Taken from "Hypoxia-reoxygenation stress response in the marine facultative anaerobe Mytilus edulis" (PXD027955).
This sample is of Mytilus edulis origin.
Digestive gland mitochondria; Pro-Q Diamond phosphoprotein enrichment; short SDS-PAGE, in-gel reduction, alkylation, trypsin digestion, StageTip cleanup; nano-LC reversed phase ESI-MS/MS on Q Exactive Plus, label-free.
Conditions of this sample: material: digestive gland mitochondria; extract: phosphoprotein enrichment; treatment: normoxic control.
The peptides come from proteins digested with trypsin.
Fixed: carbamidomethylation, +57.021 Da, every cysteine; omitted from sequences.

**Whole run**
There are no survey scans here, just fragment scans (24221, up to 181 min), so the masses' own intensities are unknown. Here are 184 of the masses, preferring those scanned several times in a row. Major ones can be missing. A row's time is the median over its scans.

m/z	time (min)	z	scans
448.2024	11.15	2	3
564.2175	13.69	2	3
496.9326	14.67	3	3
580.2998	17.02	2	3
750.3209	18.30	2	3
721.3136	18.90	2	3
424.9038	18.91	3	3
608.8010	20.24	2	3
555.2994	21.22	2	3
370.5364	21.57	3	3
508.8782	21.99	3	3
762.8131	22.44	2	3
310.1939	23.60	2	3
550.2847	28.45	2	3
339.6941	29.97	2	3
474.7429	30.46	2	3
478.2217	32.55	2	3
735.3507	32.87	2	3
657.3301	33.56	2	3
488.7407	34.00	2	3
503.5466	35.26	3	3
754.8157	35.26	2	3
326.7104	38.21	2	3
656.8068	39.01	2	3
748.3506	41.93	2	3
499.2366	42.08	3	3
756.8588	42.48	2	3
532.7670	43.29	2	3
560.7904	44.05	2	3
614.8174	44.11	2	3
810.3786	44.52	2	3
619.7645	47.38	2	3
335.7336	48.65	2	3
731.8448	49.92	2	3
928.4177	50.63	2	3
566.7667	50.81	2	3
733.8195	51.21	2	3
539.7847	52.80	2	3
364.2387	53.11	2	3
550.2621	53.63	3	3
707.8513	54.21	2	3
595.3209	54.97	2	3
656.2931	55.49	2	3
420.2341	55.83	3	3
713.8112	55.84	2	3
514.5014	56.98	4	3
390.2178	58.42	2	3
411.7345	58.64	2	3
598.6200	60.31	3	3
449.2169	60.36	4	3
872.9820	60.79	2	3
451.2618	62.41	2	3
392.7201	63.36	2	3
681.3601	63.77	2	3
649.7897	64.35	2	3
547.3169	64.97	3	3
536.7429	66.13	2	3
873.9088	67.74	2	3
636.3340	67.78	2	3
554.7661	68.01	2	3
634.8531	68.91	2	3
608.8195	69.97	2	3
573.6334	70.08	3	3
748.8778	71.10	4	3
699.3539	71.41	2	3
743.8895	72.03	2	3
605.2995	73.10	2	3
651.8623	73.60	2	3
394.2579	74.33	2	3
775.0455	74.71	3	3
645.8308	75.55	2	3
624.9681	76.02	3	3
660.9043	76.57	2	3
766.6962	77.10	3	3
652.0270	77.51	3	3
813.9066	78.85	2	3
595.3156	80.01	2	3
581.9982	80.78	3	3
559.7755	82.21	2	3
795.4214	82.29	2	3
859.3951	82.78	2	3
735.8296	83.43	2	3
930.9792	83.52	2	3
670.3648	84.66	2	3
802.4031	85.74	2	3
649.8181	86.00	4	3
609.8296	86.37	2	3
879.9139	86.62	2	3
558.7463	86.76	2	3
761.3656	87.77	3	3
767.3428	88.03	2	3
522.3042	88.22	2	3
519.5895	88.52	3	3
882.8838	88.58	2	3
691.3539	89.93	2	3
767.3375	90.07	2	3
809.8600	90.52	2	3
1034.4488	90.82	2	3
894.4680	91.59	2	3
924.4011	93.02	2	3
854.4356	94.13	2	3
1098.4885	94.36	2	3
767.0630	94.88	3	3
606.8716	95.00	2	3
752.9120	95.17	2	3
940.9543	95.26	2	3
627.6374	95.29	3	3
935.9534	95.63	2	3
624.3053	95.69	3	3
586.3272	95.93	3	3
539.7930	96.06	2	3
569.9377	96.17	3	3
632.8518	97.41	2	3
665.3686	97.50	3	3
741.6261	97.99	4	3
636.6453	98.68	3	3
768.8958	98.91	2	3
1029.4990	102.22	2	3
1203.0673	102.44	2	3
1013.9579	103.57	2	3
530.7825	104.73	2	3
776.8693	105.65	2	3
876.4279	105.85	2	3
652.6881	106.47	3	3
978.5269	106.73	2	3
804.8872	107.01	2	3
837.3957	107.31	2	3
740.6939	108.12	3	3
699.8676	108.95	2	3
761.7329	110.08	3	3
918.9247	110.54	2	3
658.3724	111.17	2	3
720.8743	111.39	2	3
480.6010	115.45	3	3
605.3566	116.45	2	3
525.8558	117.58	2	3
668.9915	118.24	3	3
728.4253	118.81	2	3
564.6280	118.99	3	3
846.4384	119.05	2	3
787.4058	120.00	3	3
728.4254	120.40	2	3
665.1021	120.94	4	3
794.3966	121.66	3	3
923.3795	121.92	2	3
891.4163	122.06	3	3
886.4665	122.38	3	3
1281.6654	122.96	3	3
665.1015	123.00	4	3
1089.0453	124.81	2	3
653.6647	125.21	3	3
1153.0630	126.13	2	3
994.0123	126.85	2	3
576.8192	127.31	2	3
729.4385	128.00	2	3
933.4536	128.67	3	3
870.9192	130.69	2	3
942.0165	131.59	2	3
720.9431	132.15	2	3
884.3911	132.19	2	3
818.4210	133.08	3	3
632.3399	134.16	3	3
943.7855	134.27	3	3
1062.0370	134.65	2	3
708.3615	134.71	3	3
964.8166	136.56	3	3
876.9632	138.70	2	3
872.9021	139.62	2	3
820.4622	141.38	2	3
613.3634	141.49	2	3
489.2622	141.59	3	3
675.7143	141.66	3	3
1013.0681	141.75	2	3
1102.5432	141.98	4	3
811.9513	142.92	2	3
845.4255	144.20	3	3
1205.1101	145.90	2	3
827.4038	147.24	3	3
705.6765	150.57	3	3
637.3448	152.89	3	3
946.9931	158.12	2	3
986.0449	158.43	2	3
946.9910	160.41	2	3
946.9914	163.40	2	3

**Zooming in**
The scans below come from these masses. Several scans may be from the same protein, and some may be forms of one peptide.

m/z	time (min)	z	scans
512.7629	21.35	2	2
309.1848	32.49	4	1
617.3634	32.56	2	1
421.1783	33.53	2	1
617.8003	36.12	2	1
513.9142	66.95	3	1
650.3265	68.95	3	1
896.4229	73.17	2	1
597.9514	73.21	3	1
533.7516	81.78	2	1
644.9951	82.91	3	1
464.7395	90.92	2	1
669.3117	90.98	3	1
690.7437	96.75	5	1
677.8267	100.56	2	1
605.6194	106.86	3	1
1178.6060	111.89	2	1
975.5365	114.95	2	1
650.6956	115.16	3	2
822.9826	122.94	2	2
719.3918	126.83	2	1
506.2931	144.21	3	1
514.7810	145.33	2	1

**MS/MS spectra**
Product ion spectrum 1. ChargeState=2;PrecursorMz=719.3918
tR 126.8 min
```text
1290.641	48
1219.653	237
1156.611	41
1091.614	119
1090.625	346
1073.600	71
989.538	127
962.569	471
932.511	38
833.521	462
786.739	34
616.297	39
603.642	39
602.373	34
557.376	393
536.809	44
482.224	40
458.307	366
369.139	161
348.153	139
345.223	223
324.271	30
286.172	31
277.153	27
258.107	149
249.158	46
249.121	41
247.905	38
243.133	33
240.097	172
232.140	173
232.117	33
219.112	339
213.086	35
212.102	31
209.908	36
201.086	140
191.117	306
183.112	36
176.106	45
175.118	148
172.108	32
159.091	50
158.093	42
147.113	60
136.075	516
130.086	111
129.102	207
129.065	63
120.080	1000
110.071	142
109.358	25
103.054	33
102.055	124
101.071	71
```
Top candidate: FAEQELYVLLGR (confidence 99%)
From: CYP49A (MEDL_9926, A0A8S3QHD5)
Peak annotations:
175.118 y1
232.140 y2
345.223 y3
458.307 y4
557.376 y5
833.521 y7
962.569 y8
1090.625 y9
1219.653 y10
219.112 b2
348.153 b3
158.093 y1-NH3
1073.600 y9-NH3
536.809 y9-H2O++
191.117 a2
201.086 internal AE
240.097 internal EQ-H2O
243.133 internal EL
249.158 internal LY-CO
258.107 internal EQ
277.153 internal LY
101.071 Q immonium
102.055 E immonium
120.080 F immonium
136.075 Y immonium

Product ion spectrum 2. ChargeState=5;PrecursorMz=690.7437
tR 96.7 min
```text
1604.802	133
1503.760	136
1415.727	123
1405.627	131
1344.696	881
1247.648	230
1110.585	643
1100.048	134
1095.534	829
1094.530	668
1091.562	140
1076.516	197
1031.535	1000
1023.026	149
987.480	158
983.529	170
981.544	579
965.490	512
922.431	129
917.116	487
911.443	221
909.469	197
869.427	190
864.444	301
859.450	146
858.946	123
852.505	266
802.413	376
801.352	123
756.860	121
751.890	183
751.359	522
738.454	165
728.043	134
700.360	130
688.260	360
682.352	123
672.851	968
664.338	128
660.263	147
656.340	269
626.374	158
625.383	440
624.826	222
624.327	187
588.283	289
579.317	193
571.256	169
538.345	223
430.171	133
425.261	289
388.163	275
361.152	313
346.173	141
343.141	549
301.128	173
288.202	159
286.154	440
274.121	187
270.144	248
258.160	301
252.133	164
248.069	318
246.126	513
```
Top candidate: ISCLNLGSNEYHPFTLTSAPHEENLSLHIR (confidence 99%)
From: DUOX (MEDL_49121, A0A8S3TS27)
Peak annotations:
288.202 y2
425.261 y3
538.345 y4
625.383 y5
738.454 y6
852.505 y7
981.544 y8
1110.585 y9
1247.648 y10
624.327 y10++
1344.696 y11
672.851 y11++
1415.727 y12
751.890 y13++
802.413 y14++
858.946 y15++
909.469 y16++
1031.535 y18++
1100.048 y19++
917.116 y24+++
361.152 b3
588.283 b5
664.338 y11-NH3++
1023.026 y18-NH3++
1091.562 y19-NH3++
343.141 b3-H2O
571.256 b5-NH3
246.126 internal CL-CO
248.069 internal SC
274.121 internal CL
301.128 internal YH
346.173 internal PFT
388.163 internal CLN
430.171 internal EYH
624.826 y10++ 13C
859.450 y15++ 13C

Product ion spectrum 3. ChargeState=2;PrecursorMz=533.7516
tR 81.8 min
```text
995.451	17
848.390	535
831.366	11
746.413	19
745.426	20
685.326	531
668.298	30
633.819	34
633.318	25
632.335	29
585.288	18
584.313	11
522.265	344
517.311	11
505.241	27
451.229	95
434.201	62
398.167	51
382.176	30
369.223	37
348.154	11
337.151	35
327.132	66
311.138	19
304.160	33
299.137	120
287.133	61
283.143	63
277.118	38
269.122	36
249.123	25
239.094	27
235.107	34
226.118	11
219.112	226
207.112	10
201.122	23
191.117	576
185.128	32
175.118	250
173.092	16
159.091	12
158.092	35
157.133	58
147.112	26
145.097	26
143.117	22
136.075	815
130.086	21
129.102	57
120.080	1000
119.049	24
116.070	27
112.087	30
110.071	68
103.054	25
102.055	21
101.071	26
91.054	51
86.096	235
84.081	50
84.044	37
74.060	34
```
Top candidate: AFYYAFER (confidence 99%)
From: DUOX (MEDL_49121, A0A8S3TS27)
Peak annotations:
175.118 y1
304.160 y2
451.229 y3
522.265 y4
685.326 y5
848.390 y6
995.451 y7
219.112 b2
382.176 b3
158.092 y1-NH3
287.133 y2-NH3
434.201 y3-NH3
505.241 y4-NH3
668.298 y5-NH3
831.366 y6-NH3
191.117 a2
207.112 internal YA-CO
235.107 internal YA
249.123 internal FE-CO
277.118 internal FE
283.143 internal FY-CO
299.137 internal YY-CO
311.138 internal FY
327.132 internal YY
348.154 internal AFE
398.167 internal YYA
84.044 E-H2O immonium
102.055 E immonium
112.087 R-NH3 immonium
120.080 F immonium
136.075 Y immonium

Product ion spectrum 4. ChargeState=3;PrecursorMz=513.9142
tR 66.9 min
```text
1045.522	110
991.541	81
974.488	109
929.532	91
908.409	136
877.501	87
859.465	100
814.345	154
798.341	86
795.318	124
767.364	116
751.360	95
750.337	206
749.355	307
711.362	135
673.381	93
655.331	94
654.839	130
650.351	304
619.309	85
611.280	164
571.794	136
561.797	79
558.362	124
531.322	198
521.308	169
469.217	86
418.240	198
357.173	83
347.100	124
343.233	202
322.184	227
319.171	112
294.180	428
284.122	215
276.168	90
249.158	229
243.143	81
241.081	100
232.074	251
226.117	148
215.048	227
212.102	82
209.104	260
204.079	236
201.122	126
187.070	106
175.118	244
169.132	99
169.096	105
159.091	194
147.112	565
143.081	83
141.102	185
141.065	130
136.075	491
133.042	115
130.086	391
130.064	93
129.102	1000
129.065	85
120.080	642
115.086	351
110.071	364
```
Top candidate: ACADMNKVEGAVFK (confidence 99%)
From: DUOX (MEDL_49121, A0A8S3TS27)
Peak annotations:
147.112 y1
294.180 y2
521.308 y5
650.351 y6
877.501 y8
991.541 y9
561.797 y10++
619.309 y11++
654.839 y12++
232.074 b2
129.102 y1-H2O
130.086 y1-NH3
276.168 y2-H2O
204.079 a2
347.100 internal CAD
357.173 internal VEGA
120.080 F immonium
133.042 C(cam) immonium

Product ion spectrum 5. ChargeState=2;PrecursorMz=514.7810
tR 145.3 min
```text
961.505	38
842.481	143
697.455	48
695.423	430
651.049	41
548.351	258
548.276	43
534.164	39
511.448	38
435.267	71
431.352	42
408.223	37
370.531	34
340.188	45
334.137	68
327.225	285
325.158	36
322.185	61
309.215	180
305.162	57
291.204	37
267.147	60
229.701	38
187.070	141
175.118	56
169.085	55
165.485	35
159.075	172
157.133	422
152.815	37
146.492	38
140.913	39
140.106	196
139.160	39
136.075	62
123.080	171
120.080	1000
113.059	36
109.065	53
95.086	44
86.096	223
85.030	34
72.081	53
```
Top candidate: DAFFLIFR (confidence 99%)
From: Choline transporter-like protein (MEDL_68631, A0A8S3VKY0)
Peak annotations:
175.118 y1
322.185 y2
435.267 y3
548.351 y4
695.423 y5
842.481 y6
187.070 b2
334.137 b3
305.162 y2-NH3
159.075 a2
408.223 internal FFL
86.096 L/I immonium
120.080 F immonium

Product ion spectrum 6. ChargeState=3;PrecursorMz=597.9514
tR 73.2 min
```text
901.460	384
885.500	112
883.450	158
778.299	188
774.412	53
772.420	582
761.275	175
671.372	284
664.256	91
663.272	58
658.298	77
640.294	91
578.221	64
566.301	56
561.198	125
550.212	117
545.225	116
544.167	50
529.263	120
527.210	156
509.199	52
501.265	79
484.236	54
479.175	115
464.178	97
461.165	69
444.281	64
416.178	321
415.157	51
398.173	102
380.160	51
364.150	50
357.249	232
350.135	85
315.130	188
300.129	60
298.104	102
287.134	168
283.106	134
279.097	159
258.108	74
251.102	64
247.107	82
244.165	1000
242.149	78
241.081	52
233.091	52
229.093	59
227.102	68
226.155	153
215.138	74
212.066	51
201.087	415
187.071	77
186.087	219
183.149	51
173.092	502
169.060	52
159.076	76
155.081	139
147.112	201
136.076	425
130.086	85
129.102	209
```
Top candidate: AEYDANNLETGQEIPK (confidence 99%)
From: DUOX (MEDL_49121, A0A8S3TS27)
Peak annotations:
147.112 y1
244.165 y2
357.249 y3
671.372 y6
772.420 y7
901.460 y8
201.087 b2
364.150 b3
479.175 b4
550.212 b5
664.256 b6
778.299 b7
129.102 y1-H2O
130.086 y1-NH3
226.155 y2-H2O
883.450 y8-H2O
461.165 b4-H2O
761.275 b7-NH3
173.092 a2
159.076 internal TG
186.087 internal AN
187.071 internal DA
229.093 internal NN
251.102 internal YD-CO
258.108 internal QE
279.097 internal YD
287.134 internal TGQ
300.129 internal ANN
315.130 internal GQE
350.135 internal YDA
415.157 internal DANN
416.178 internal ETGQ
464.178 internal YDAN
136.076 Y immonium

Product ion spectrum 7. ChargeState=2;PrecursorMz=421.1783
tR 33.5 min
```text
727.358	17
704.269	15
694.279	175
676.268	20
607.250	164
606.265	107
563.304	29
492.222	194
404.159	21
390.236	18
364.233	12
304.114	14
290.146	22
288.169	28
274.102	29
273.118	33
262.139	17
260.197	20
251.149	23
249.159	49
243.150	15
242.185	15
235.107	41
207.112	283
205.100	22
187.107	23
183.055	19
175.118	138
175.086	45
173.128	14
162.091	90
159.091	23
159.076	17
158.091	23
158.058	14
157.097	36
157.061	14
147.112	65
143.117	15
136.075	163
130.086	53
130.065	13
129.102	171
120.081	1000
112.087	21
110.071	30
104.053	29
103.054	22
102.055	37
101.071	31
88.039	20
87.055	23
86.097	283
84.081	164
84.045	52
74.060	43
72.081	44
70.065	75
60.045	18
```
Top candidate: FSDAMDR (confidence 99%)
From: DUOX (MEDL_49121, A0A8S3TS27)
Peak annotations:
175.118 y1
290.146 y2
492.222 y4
607.250 y5
694.279 y6
235.107 b2
158.091 y1-NH3
273.118 y2-NH3
404.159 y3-NH3
676.268 y6-H2O
207.112 a2
274.102 internal SDA
60.045 S immonium
88.039 D immonium
104.053 M immonium
112.087 R-NH3 immonium
120.081 F immonium

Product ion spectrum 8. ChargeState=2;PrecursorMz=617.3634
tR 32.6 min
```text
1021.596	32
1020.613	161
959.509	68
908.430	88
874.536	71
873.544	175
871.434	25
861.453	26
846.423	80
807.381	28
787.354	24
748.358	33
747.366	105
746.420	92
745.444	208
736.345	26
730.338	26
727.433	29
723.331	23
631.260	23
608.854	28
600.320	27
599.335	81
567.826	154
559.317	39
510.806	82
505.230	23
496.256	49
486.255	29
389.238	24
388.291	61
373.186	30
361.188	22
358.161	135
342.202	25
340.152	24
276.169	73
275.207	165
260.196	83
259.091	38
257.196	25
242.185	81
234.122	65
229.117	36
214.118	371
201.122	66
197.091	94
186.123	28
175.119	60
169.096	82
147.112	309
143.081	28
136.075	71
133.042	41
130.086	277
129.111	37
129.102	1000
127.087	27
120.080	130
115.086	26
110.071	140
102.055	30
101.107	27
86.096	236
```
Top candidate: VNFKEEVIKK (confidence 99%)
From: DUOX (MEDL_49121, A0A8S3TS27)
Peak annotations:
147.112 y1
275.207 y2
388.291 y3
745.444 y6
873.544 y7
1020.613 y8
510.806 y8++
567.826 y9++
214.118 b2
361.188 b3
747.366 b6
846.423 b7
959.509 b8
129.102 y1-H2O
130.086 y1-NH3
257.196 y2-H2O
727.433 y6-H2O
559.317 y9-NH3++
197.091 b2-NH3
600.320 b5-H2O
730.338 b6-NH3
186.123 a2
608.854 precursor-NH3++
201.122 internal EV-CO
229.117 internal EV
242.185 internal IK
259.091 internal EE
276.169 internal FK
340.152 internal EEV-H2O
342.202 internal EVI
358.161 internal EEV
486.255 internal KEEV
86.096 L/I immonium
101.107 K immonium
102.055 E immonium
120.080 F immonium

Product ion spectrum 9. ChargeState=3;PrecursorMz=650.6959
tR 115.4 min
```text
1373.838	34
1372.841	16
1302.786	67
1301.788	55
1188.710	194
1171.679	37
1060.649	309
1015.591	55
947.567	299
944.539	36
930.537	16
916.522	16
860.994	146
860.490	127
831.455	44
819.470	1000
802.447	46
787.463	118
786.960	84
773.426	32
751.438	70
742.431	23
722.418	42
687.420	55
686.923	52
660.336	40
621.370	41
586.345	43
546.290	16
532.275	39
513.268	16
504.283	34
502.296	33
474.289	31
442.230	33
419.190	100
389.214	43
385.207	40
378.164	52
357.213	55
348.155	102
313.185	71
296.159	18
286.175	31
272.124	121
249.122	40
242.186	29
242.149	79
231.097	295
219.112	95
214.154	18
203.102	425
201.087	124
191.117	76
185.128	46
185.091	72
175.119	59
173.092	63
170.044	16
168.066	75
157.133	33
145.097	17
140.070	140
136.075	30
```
Top candidate: TEFAEALQLKPTSLFVR (confidence 99%)
From: DUOX (MEDL_49121, A0A8S3TS27)
Peak annotations:
175.119 y1
621.370 y5
722.418 y6
819.470 y7
947.567 y8
474.289 y8++
1060.649 y9
1188.710 y10
1301.788 y11
1372.841 y12
686.923 y12++
751.438 y13++
786.960 y14++
860.490 y15++
231.097 b2
378.164 b3
802.447 y7-NH3
930.537 y8-NH3
1171.679 y10-NH3
586.345 y10-NH3++
742.431 y13-H2O++
203.102 a2
157.133 internal AL-CO
185.128 internal AL
191.117 internal FA-CO
201.087 internal AE
214.154 internal LQ-CO
219.112 internal FA
242.149 internal LQ
242.186 internal LK
272.124 internal AEA
313.185 internal ALQ
348.155 internal EFA
385.207 internal AEAL
419.190 internal FAEA
442.230 internal EALQ
546.290 internal PTSLF
687.420 y12++ 13C
787.463 y14++ 13C
860.994 y15++ 13C
1302.786 y11 13C
Probably co-isolated: TAIAIDTIINQK (2+, m/z 650.88): b2 173.092, b3 286.175, b4 357.213, y3 389.214, y4 502.296, y7 831.455, y8 944.539

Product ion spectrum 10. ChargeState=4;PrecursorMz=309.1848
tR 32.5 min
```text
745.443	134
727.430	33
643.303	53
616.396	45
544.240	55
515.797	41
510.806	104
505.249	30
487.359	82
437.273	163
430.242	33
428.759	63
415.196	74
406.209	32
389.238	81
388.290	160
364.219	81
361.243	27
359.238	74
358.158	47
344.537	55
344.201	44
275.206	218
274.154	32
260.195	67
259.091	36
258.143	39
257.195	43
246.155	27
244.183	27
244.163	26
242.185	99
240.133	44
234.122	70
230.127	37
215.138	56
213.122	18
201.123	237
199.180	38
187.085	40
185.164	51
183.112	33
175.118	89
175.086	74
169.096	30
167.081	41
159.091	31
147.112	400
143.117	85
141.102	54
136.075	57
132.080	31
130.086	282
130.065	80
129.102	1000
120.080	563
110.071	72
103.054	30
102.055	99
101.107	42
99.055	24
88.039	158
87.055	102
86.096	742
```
Same neutral mass as scan 8, at another charge and at about the same time. The peaks in common include that scan's y1, y2, y3, y6 and y8++.
Top candidate: VNFKEEVIKK (confidence 99%)
From: DUOX (MEDL_49121, A0A8S3TS27)
Peak annotations:
147.112 y1
275.206 y2
388.290 y3
487.359 y4
244.183 y4++
616.396 y5
745.443 y6
437.273 y7++
510.806 y8++
129.102 y1-H2O
130.086 y1-NH3
257.195 y2-H2O
727.430 y6-H2O
364.219 y6-H2O++
428.759 y7-NH3++
240.133 internal KE-H2O
242.185 internal IK
258.143 internal KE
259.091 internal EE
358.158 internal EEV
86.096 L/I immonium
87.055 N immonium
101.107 K immonium
102.055 E immonium
120.080 F immonium

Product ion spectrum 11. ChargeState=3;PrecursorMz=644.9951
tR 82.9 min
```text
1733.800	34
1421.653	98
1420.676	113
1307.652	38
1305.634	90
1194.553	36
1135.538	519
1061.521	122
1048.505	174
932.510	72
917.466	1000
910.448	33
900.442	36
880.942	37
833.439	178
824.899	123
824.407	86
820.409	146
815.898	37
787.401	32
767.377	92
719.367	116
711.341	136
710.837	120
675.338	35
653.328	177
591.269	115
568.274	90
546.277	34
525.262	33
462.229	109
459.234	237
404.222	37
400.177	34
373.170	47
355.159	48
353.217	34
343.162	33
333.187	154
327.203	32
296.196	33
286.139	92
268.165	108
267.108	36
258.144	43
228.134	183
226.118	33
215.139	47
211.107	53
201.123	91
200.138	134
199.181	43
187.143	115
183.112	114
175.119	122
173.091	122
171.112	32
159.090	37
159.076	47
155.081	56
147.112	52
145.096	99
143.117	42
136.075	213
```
Top candidate: ATLNLDGISMPTKEEGTR (confidence 99%)
From: DUOX (MEDL_49121, A0A8S3TS27)
Peak annotations:
175.119 y1
333.187 y3
462.229 y4
591.269 y5
719.367 y6
820.409 y7
917.466 y8
459.234 y8++
1048.505 y9
1135.538 y10
568.274 y10++
1305.634 y12
653.328 y12++
1420.676 y13
710.837 y13++
767.377 y14++
824.407 y15++
880.942 y16++
173.091 b2
900.442 y8-NH3
815.898 y15-NH3++
155.081 b2-H2O
268.165 b3-H2O
145.096 a2
143.117 internal GI-CO
159.076 internal GT
171.112 internal GI
183.112 internal IS-H2O
187.143 internal TL-CO
200.138 internal LN-CO
201.123 internal IS
215.139 internal TL
228.134 internal LN
258.144 internal KE
286.139 internal LDG
327.203 internal PTK
343.162 internal NLD
373.170 internal DGIS
711.341 y13++ 13C

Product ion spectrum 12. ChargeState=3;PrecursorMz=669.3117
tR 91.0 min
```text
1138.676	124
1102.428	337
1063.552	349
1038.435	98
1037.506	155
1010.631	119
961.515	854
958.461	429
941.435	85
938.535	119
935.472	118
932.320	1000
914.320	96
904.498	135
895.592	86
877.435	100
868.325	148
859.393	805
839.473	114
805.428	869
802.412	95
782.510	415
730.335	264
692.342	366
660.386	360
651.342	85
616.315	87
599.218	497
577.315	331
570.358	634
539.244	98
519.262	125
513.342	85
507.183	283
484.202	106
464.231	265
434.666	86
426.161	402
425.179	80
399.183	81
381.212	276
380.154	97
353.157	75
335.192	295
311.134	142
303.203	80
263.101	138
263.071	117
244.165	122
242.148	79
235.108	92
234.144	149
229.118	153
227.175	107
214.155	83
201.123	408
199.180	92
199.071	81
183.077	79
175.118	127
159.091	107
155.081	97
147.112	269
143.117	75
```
Top candidate: HTNMDAM(ox)DLGVLDIETSK (confidence 98%)
From: DUOX (MEDL_49121, A0A8S3TS27)
Peak annotations:
147.112 y1
234.144 y2
335.192 y3
464.231 y4
577.315 y5
692.342 y6
805.428 y7
904.498 y8
961.515 y9
353.157 b3
484.202 b4
599.218 b5
932.320 b8
1102.428 b10
868.325 b8-CH4SO
914.320 b8-H2O

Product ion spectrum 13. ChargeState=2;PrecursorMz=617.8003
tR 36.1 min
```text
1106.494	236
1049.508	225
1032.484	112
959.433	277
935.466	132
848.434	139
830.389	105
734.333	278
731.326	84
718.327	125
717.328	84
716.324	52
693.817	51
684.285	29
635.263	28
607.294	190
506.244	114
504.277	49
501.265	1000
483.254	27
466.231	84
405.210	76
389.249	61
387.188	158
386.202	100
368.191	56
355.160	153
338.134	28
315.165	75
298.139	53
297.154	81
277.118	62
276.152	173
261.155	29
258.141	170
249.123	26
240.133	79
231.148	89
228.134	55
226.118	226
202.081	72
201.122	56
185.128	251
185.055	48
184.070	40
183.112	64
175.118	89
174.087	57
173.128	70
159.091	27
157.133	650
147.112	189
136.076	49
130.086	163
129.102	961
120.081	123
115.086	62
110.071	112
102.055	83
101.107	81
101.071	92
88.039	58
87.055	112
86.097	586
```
Top candidate: KFEVDDPQEK (confidence 99%)
From: J domain-containing protein (MEDL_1319, A0A8S3PPS7)
Peak annotations:
147.112 y1
276.152 y2
501.265 y4
731.326 y6
830.389 y7
1106.494 y9
405.210 b3
504.277 b4
734.333 b6
959.433 b8
129.102 y1-H2O
130.086 y1-NH3
258.141 y2-H2O
386.202 y3-H2O
387.188 y3-NH3
483.254 y4-H2O
716.324 b6-H2O
101.107 a1
355.160 internal PQE
88.039 D immonium
101.071 Q immonium
102.055 E immonium
120.081 F immonium
Probably co-isolated: ALNSLQTTEEK (2+, m/z 617.32): b2 185.128, y4 506.244, y5 607.294, y7 848.434, y8 935.466, y9 1049.508

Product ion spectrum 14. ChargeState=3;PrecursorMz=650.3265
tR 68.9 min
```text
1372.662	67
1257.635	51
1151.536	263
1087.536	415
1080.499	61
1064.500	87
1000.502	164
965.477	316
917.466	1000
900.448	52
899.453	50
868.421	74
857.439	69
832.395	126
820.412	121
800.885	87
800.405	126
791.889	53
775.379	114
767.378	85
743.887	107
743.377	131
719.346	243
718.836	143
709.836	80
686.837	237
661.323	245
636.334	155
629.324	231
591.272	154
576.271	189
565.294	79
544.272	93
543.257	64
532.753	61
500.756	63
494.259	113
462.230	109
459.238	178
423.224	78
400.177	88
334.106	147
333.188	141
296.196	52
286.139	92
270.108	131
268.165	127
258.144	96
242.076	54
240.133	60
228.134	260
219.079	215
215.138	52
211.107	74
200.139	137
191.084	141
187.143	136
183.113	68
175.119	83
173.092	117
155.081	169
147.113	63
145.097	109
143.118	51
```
Relative to scan 11, this peptide measures about 15.99 Da heavier. The peaks in common include that scan's b2, y1, y3, y4, y5, y7, y8 and y8++. Moved by the same mass, divided by the ion's charge: scan 11's y9 to 1064.500, y10 to 1151.536, y10++ to 576.271, y12++ to 661.323, y13++ to 718.836.
Top candidate: ATLNLDGISM(ox)PTKEEGTR (confidence 99%)
From: DUOX (MEDL_49121, A0A8S3TS27)
Peak annotations:
175.119 y1
333.188 y3
462.230 y4
591.272 y5
820.412 y7
917.466 y8
459.238 y8++
1064.500 y9
532.753 y9++
1151.536 y10
576.271 y10++
661.323 y12++
718.836 y13++
775.379 y14++
832.395 y15++
173.092 b2
899.453 y8-H2O
900.448 y8-NH3
1000.502 y9-CH4SO
500.756 y9-CH4SO++
1087.536 y10-CH4SO
544.272 y10-CH4SO++
1257.635 y12-CH4SO
629.324 y12-CH4SO++
1372.662 y13-CH4SO
686.837 y13-CH4SO++
709.836 y13-H2O++
743.377 y14-CH4SO++
800.405 y15-CH4SO++
155.081 b2-H2O
268.165 b3-H2O
145.097 a2
187.143 internal TL-CO
200.139 internal LN-CO
215.138 internal TL
228.134 internal LN
240.133 internal KE-H2O
258.144 internal KE
286.139 internal LDG
Probably co-isolated: M(ox)ADPTMAAAFEK (2+, m/z 649.79): y1 147.113, b2 219.079, b3 334.106, y3 423.224, y4 494.259, y5 565.294, y6 636.334, y7 767.378, y8 868.421, y9 965.477, y10 1080.499

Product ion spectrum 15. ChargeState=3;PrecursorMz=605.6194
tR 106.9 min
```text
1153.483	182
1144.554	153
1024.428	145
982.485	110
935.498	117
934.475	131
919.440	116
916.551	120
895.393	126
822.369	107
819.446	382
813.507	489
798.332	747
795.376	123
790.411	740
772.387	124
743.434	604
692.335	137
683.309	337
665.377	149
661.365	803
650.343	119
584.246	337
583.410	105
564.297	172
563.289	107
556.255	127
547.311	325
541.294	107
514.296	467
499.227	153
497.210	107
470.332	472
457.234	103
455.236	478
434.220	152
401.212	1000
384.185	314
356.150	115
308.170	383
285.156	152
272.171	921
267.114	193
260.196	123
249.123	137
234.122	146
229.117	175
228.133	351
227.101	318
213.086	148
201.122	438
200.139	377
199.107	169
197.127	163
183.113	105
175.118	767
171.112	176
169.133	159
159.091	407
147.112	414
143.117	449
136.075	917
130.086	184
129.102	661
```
Top candidate: SPDHFVDPEEFLPER isolated at M+1 (confidence 99%)
From: CYP49A (MEDL_9926, A0A8S3QHD5)
Peak annotations:
175.118 y1
401.212 y3
514.296 y4
661.365 y5
790.411 y6
919.440 y7
584.246 b5
683.309 b6
798.332 b7
895.393 b8
1024.428 b9
1153.483 b10
384.185 y3-NH3
772.387 y6-H2O
497.210 internal PDHF
499.227 internal DHFV

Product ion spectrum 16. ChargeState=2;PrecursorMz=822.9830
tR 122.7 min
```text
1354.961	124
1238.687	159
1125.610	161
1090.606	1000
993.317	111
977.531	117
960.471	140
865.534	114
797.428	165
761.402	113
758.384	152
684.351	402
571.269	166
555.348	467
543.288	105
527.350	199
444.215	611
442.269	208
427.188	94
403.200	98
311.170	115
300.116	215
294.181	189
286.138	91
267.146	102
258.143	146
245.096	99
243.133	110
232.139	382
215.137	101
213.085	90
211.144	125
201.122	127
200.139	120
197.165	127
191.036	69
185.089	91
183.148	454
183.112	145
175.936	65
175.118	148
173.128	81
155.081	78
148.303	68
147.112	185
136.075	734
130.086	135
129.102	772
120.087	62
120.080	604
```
Top candidate: KAELLPSDVTALIFK (confidence 99%)
From: DUOX (MEDL_49121, A0A8S3TS27)
Peak annotations:
147.112 y1
294.181 y2
1090.606 y10
200.139 b2
442.269 b4
555.348 b5
1125.610 b11
1238.687 b12
129.102 y1-H2O
130.086 y1-NH3
183.112 b2-NH3
311.170 b3-H2O
527.350 a5
300.116 internal PSD
571.269 internal PSDVTA
120.080 F immonium

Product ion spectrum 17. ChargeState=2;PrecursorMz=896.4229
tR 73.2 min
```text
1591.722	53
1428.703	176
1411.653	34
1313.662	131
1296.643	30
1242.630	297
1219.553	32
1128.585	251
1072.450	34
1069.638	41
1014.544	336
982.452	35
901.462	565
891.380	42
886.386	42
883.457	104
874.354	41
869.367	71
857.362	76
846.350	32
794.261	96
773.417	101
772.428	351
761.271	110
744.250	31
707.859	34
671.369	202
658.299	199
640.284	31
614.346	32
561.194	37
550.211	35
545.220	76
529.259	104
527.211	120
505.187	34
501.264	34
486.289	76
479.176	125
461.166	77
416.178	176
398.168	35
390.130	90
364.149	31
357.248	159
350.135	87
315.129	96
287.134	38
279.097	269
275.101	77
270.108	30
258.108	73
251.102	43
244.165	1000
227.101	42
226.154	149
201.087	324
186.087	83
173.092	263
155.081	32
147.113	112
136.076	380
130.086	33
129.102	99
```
The same neutral mass as scan 6, in a different charge state and at about the same time. Shared peaks include scan 6's b3, b4, b5, y1, y2, y3, y6 and y8.
Top candidate: AEYDANNLETGQEIPK (confidence 99%)
From: DUOX (MEDL_49121, A0A8S3TS27)
Peak annotations:
147.113 y1
244.165 y2
357.248 y3
486.289 y4
614.346 y5
671.369 y6
901.462 y8
1014.544 y9
1128.585 y10
1242.630 y11
1313.662 y12
1428.703 y13
201.087 b2
364.149 b3
479.176 b4
550.211 b5
891.380 b8
129.102 y1-H2O
130.086 y1-NH3
226.154 y2-H2O
883.457 y8-H2O
1296.643 y12-NH3
1411.653 y13-NH3
461.166 b4-H2O
761.271 b7-NH3
874.354 b8-NH3
173.092 a2
186.087 internal AN
251.102 internal YD-CO
258.108 internal QE
279.097 internal YD
287.134 internal TGQ
315.129 internal GQE
350.135 internal YDA
416.178 internal ETGQ
136.076 Y immonium

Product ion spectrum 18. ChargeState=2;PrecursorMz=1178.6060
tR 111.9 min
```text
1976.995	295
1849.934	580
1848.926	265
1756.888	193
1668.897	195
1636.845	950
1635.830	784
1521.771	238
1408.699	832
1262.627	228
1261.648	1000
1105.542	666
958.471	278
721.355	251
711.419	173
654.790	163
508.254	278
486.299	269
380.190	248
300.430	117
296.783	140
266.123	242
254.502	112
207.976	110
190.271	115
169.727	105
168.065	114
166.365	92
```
Top candidate: LEHQNVNLFGVFSCGPAPLTR (confidence 90%)
From: DUOX (MEDL_49121, A0A8S3TS27)
Peak annotations:
486.299 y4
711.419 y7
958.471 y9
1105.542 y10
1261.648 y12
1408.699 y13
1521.771 y14
1635.830 y15
1848.926 y17
1976.995 y18
380.190 b3
508.254 b4
721.355 b6
266.123 internal HQ
1636.845 y15 13C
1849.934 y17 13C

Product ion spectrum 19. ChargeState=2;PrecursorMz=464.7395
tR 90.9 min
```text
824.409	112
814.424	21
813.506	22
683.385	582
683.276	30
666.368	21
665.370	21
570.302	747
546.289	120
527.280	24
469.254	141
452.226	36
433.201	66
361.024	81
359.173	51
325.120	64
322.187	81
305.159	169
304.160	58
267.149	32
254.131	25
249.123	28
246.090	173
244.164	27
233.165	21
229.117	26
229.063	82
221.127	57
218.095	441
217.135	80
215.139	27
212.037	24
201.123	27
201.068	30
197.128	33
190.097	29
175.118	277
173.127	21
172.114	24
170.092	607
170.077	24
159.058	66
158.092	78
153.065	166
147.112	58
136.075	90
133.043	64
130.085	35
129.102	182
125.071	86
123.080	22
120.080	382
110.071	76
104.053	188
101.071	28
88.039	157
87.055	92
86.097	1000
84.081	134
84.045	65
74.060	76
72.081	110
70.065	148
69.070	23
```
Top candidate: NMITFFR (confidence 99%)
From: DUOX (MEDL_49121, A0A8S3TS27)
Peak annotations:
175.118 y1
322.187 y2
469.254 y3
570.302 y4
683.385 y5
814.424 y6
246.090 b2
359.173 b3
158.092 y1-NH3
305.159 y2-NH3
452.226 y3-NH3
665.370 y5-H2O
229.063 b2-NH3
87.055 a1
218.095 a2
197.128 internal IT-H2O
215.139 internal IT
221.127 internal TF-CO
249.123 internal TF
74.060 T immonium
86.097 L/I immonium
104.053 M immonium
120.080 F immonium

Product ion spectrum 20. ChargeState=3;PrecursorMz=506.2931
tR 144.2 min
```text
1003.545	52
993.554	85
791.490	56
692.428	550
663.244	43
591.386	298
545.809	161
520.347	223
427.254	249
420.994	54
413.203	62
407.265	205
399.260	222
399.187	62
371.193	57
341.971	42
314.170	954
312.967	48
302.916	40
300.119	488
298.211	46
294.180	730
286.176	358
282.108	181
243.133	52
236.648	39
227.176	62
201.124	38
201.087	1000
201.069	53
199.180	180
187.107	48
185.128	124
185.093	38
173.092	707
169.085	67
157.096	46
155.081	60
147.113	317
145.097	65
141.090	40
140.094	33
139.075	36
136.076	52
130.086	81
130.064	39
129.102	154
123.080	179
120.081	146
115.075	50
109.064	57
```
Relative to scan 16, this peptide measures about 128.09 Da lighter. Recurring here: that scan's y1 and y2. Shifted by that mass: scan 16's b4 to 314.170 (b3 here), b5 to 427.254 (b4 here).
Top candidate: AELLPSDVTALIFK (confidence 99%)
From: DUOX (MEDL_49121, A0A8S3TS27)
Peak annotations:
147.113 y1
294.180 y2
407.265 y3
520.347 y4
591.386 y5
692.428 y6
993.554 y9
545.809 y10++
201.087 b2
314.170 b3
427.254 b4
129.102 y1-H2O
130.086 y1-NH3
173.092 a2
286.176 a3
399.260 a4
157.096 internal PS-CO
185.093 internal PS
185.128 internal AL
199.180 internal LL-CO
201.124 internal VT
227.176 internal LL
243.133 internal EL
282.108 internal PSD-H2O
298.211 internal ALI
300.119 internal PSD
399.187 internal PSDV
413.203 internal LPSD
120.081 F immonium

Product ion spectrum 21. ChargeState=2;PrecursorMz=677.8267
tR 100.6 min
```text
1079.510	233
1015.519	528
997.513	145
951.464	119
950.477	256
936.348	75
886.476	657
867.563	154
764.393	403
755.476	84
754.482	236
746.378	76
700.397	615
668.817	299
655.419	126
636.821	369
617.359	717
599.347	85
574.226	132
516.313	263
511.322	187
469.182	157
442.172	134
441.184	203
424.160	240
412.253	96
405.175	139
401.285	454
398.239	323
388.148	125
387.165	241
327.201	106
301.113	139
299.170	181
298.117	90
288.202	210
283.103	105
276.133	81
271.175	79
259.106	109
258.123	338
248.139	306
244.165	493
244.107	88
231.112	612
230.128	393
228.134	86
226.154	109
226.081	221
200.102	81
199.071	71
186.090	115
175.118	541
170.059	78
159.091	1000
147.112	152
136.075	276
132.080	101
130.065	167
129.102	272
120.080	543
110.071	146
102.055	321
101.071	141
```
Top candidate: QFEWM(ox)TDIIR (confidence 99%)
From: DUOX (MEDL_49121, A0A8S3TS27)
Peak annotations:
175.118 y1
288.202 y2
401.285 y3
516.313 y4
617.359 y5
764.393 y6
950.477 y7
1079.510 y8
276.133 b2
405.175 b3
271.175 y2-NH3
599.347 y5-H2O
700.397 y6-CH4SO
746.378 y6-H2O
886.476 y7-CH4SO
1015.519 y8-CH4SO
258.123 b2-H2O
259.106 b2-NH3
387.165 b3-H2O
388.148 b3-NH3
574.226 b4-NH3
936.348 b7-H2O
101.071 a1
248.139 a2
668.817 precursor-H2O++
102.055 E immonium
120.080 F immonium
159.091 W immonium

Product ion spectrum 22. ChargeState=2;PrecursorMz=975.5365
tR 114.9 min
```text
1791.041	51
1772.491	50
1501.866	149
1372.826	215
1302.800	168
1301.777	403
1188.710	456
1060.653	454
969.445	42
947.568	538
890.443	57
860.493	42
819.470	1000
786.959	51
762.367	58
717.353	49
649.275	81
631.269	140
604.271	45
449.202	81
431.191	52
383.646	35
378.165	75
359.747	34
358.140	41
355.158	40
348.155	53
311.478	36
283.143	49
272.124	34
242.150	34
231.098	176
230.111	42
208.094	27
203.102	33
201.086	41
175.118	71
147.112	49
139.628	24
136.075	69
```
Same neutral mass as scan 9, at another charge and at about the same time. Shared peaks include scan 9's y7, y8, y9, y10, y11, y12, y14++ and y15++.
Top candidate: TEFAEALQLKPTSLFVR (confidence 99%)
From: DUOX (MEDL_49121, A0A8S3TS27)
Peak annotations:
175.118 y1
819.470 y7
947.568 y8
1060.653 y9
1188.710 y10
1301.777 y11
1372.826 y12
1501.866 y13
786.959 y14++
860.493 y15++
231.098 b2
378.165 b3
449.202 b4
649.275 b6
762.367 b7
431.191 b4-H2O
631.269 b6-H2O
203.102 a2
201.086 internal AE
242.150 internal LQ
272.124 internal AEA
348.155 internal EFA

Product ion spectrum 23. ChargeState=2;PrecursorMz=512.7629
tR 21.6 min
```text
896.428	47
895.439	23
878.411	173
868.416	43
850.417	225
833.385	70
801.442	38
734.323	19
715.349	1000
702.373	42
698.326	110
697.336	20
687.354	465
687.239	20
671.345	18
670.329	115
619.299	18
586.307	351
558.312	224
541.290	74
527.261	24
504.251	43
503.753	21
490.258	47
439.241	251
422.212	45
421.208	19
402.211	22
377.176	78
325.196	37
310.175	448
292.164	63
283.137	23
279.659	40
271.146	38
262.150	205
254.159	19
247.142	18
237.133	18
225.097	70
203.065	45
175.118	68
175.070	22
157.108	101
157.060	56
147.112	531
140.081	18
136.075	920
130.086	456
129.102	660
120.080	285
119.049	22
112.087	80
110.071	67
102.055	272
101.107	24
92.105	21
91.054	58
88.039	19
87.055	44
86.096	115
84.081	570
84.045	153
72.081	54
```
Top candidate: RPANFEYK (confidence 99%)
From: DUOX (MEDL_49121, A0A8S3TS27)
Peak annotations:
147.112 y1
310.175 y2
868.416 y7
254.159 b2
325.196 b3
439.241 b4
586.307 b5
715.349 b6
878.411 b7
129.102 y1-H2O
130.086 y1-NH3
292.164 y2-H2O
421.208 y3-H2O
237.133 b2-NH3
422.212 b4-NH3
697.336 b6-H2O
698.326 b6-NH3
558.312 a5
687.354 a6
850.417 a7
503.753 precursor-H2O++
504.251 precursor-NH3++
283.137 internal PAN
84.045 E-H2O immonium
84.081 K-NH3 immonium
87.055 N immonium
101.107 K immonium
102.055 E immonium
112.087 R-NH3 immonium
120.080 F immonium
136.075 Y immonium

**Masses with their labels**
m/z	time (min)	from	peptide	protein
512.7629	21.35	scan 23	RPANFEYK	DUOX (A0A8S3TS27)
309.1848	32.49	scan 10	VNFKEEVIKK	DUOX (A0A8S3TS27)
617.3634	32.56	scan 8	VNFKEEVIKK	DUOX (A0A8S3TS27)
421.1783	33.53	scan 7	FSDAMDR	DUOX (A0A8S3TS27)
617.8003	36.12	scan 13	KFEVDDPQEK	J domain-containing protein (A0A8S3PPS7)
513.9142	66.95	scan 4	ACADMNKVEGAVFK	DUOX (A0A8S3TS27)
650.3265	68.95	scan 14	ATLNLDGISM(ox)PTKEEGTR	DUOX (A0A8S3TS27)
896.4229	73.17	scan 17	AEYDANNLETGQEIPK	DUOX (A0A8S3TS27)
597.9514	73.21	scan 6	AEYDANNLETGQEIPK	DUOX (A0A8S3TS27)
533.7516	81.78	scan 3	AFYYAFER	DUOX (A0A8S3TS27)
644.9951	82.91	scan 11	ATLNLDGISMPTKEEGTR	DUOX (A0A8S3TS27)
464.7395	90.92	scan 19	NMITFFR	DUOX (A0A8S3TS27)
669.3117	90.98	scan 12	HTNMDAM(ox)DLGVLDIETSK	DUOX (A0A8S3TS27)
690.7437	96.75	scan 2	ISCLNLGSNEYHPFTLTSAPHEENLSLHIR	DUOX (A0A8S3TS27)
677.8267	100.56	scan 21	QFEWM(ox)TDIIR	DUOX (A0A8S3TS27)
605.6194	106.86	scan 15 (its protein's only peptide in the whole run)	SPDHFVDPEEFLPER isolated at M+1	CYP49A (A0A8S3QHD5) (rests on one peptide)
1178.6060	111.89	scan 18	LEHQNVNLFGVFSCGPAPLTR	DUOX (A0A8S3TS27)
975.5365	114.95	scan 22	TEFAEALQLKPTSLFVR	DUOX (A0A8S3TS27)
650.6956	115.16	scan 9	TEFAEALQLKPTSLFVR	DUOX (A0A8S3TS27)
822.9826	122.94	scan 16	KAELLPSDVTALIFK	DUOX (A0A8S3TS27)
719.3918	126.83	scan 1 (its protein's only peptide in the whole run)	FAEQELYVLLGR	CYP49A (A0A8S3QHD5) (rests on one peptide)
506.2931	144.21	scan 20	AELLPSDVTALIFK	DUOX (A0A8S3TS27)
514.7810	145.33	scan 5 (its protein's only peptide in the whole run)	DAFFLIFR	Choline transporter-like protein (A0A8S3VKY0) (rests on one peptide)

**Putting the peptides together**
- Scans 1 and 15: 2 peptides of CYP49A (MEDL_9926, A0A8S3QHD5). These scans cover residues 434-448 and 478-489 of its 524 residues.
- Scans 2, 3, 4, 6, 7, 8, 9, 10, 11, 12, 14, 16, 17, 18, 19, 20, 21, 22 and 23: 15 peptides of DUOX (MEDL_49121, A0A8S3TS27). These scans cover residues 242-248, 269-278, 304-321, 331-347, 462-479, 565-572, 609-615, 779-801, 808-837, 848-863, 929-938, 1008-1028 and 1033-1046 of its 1052 residues.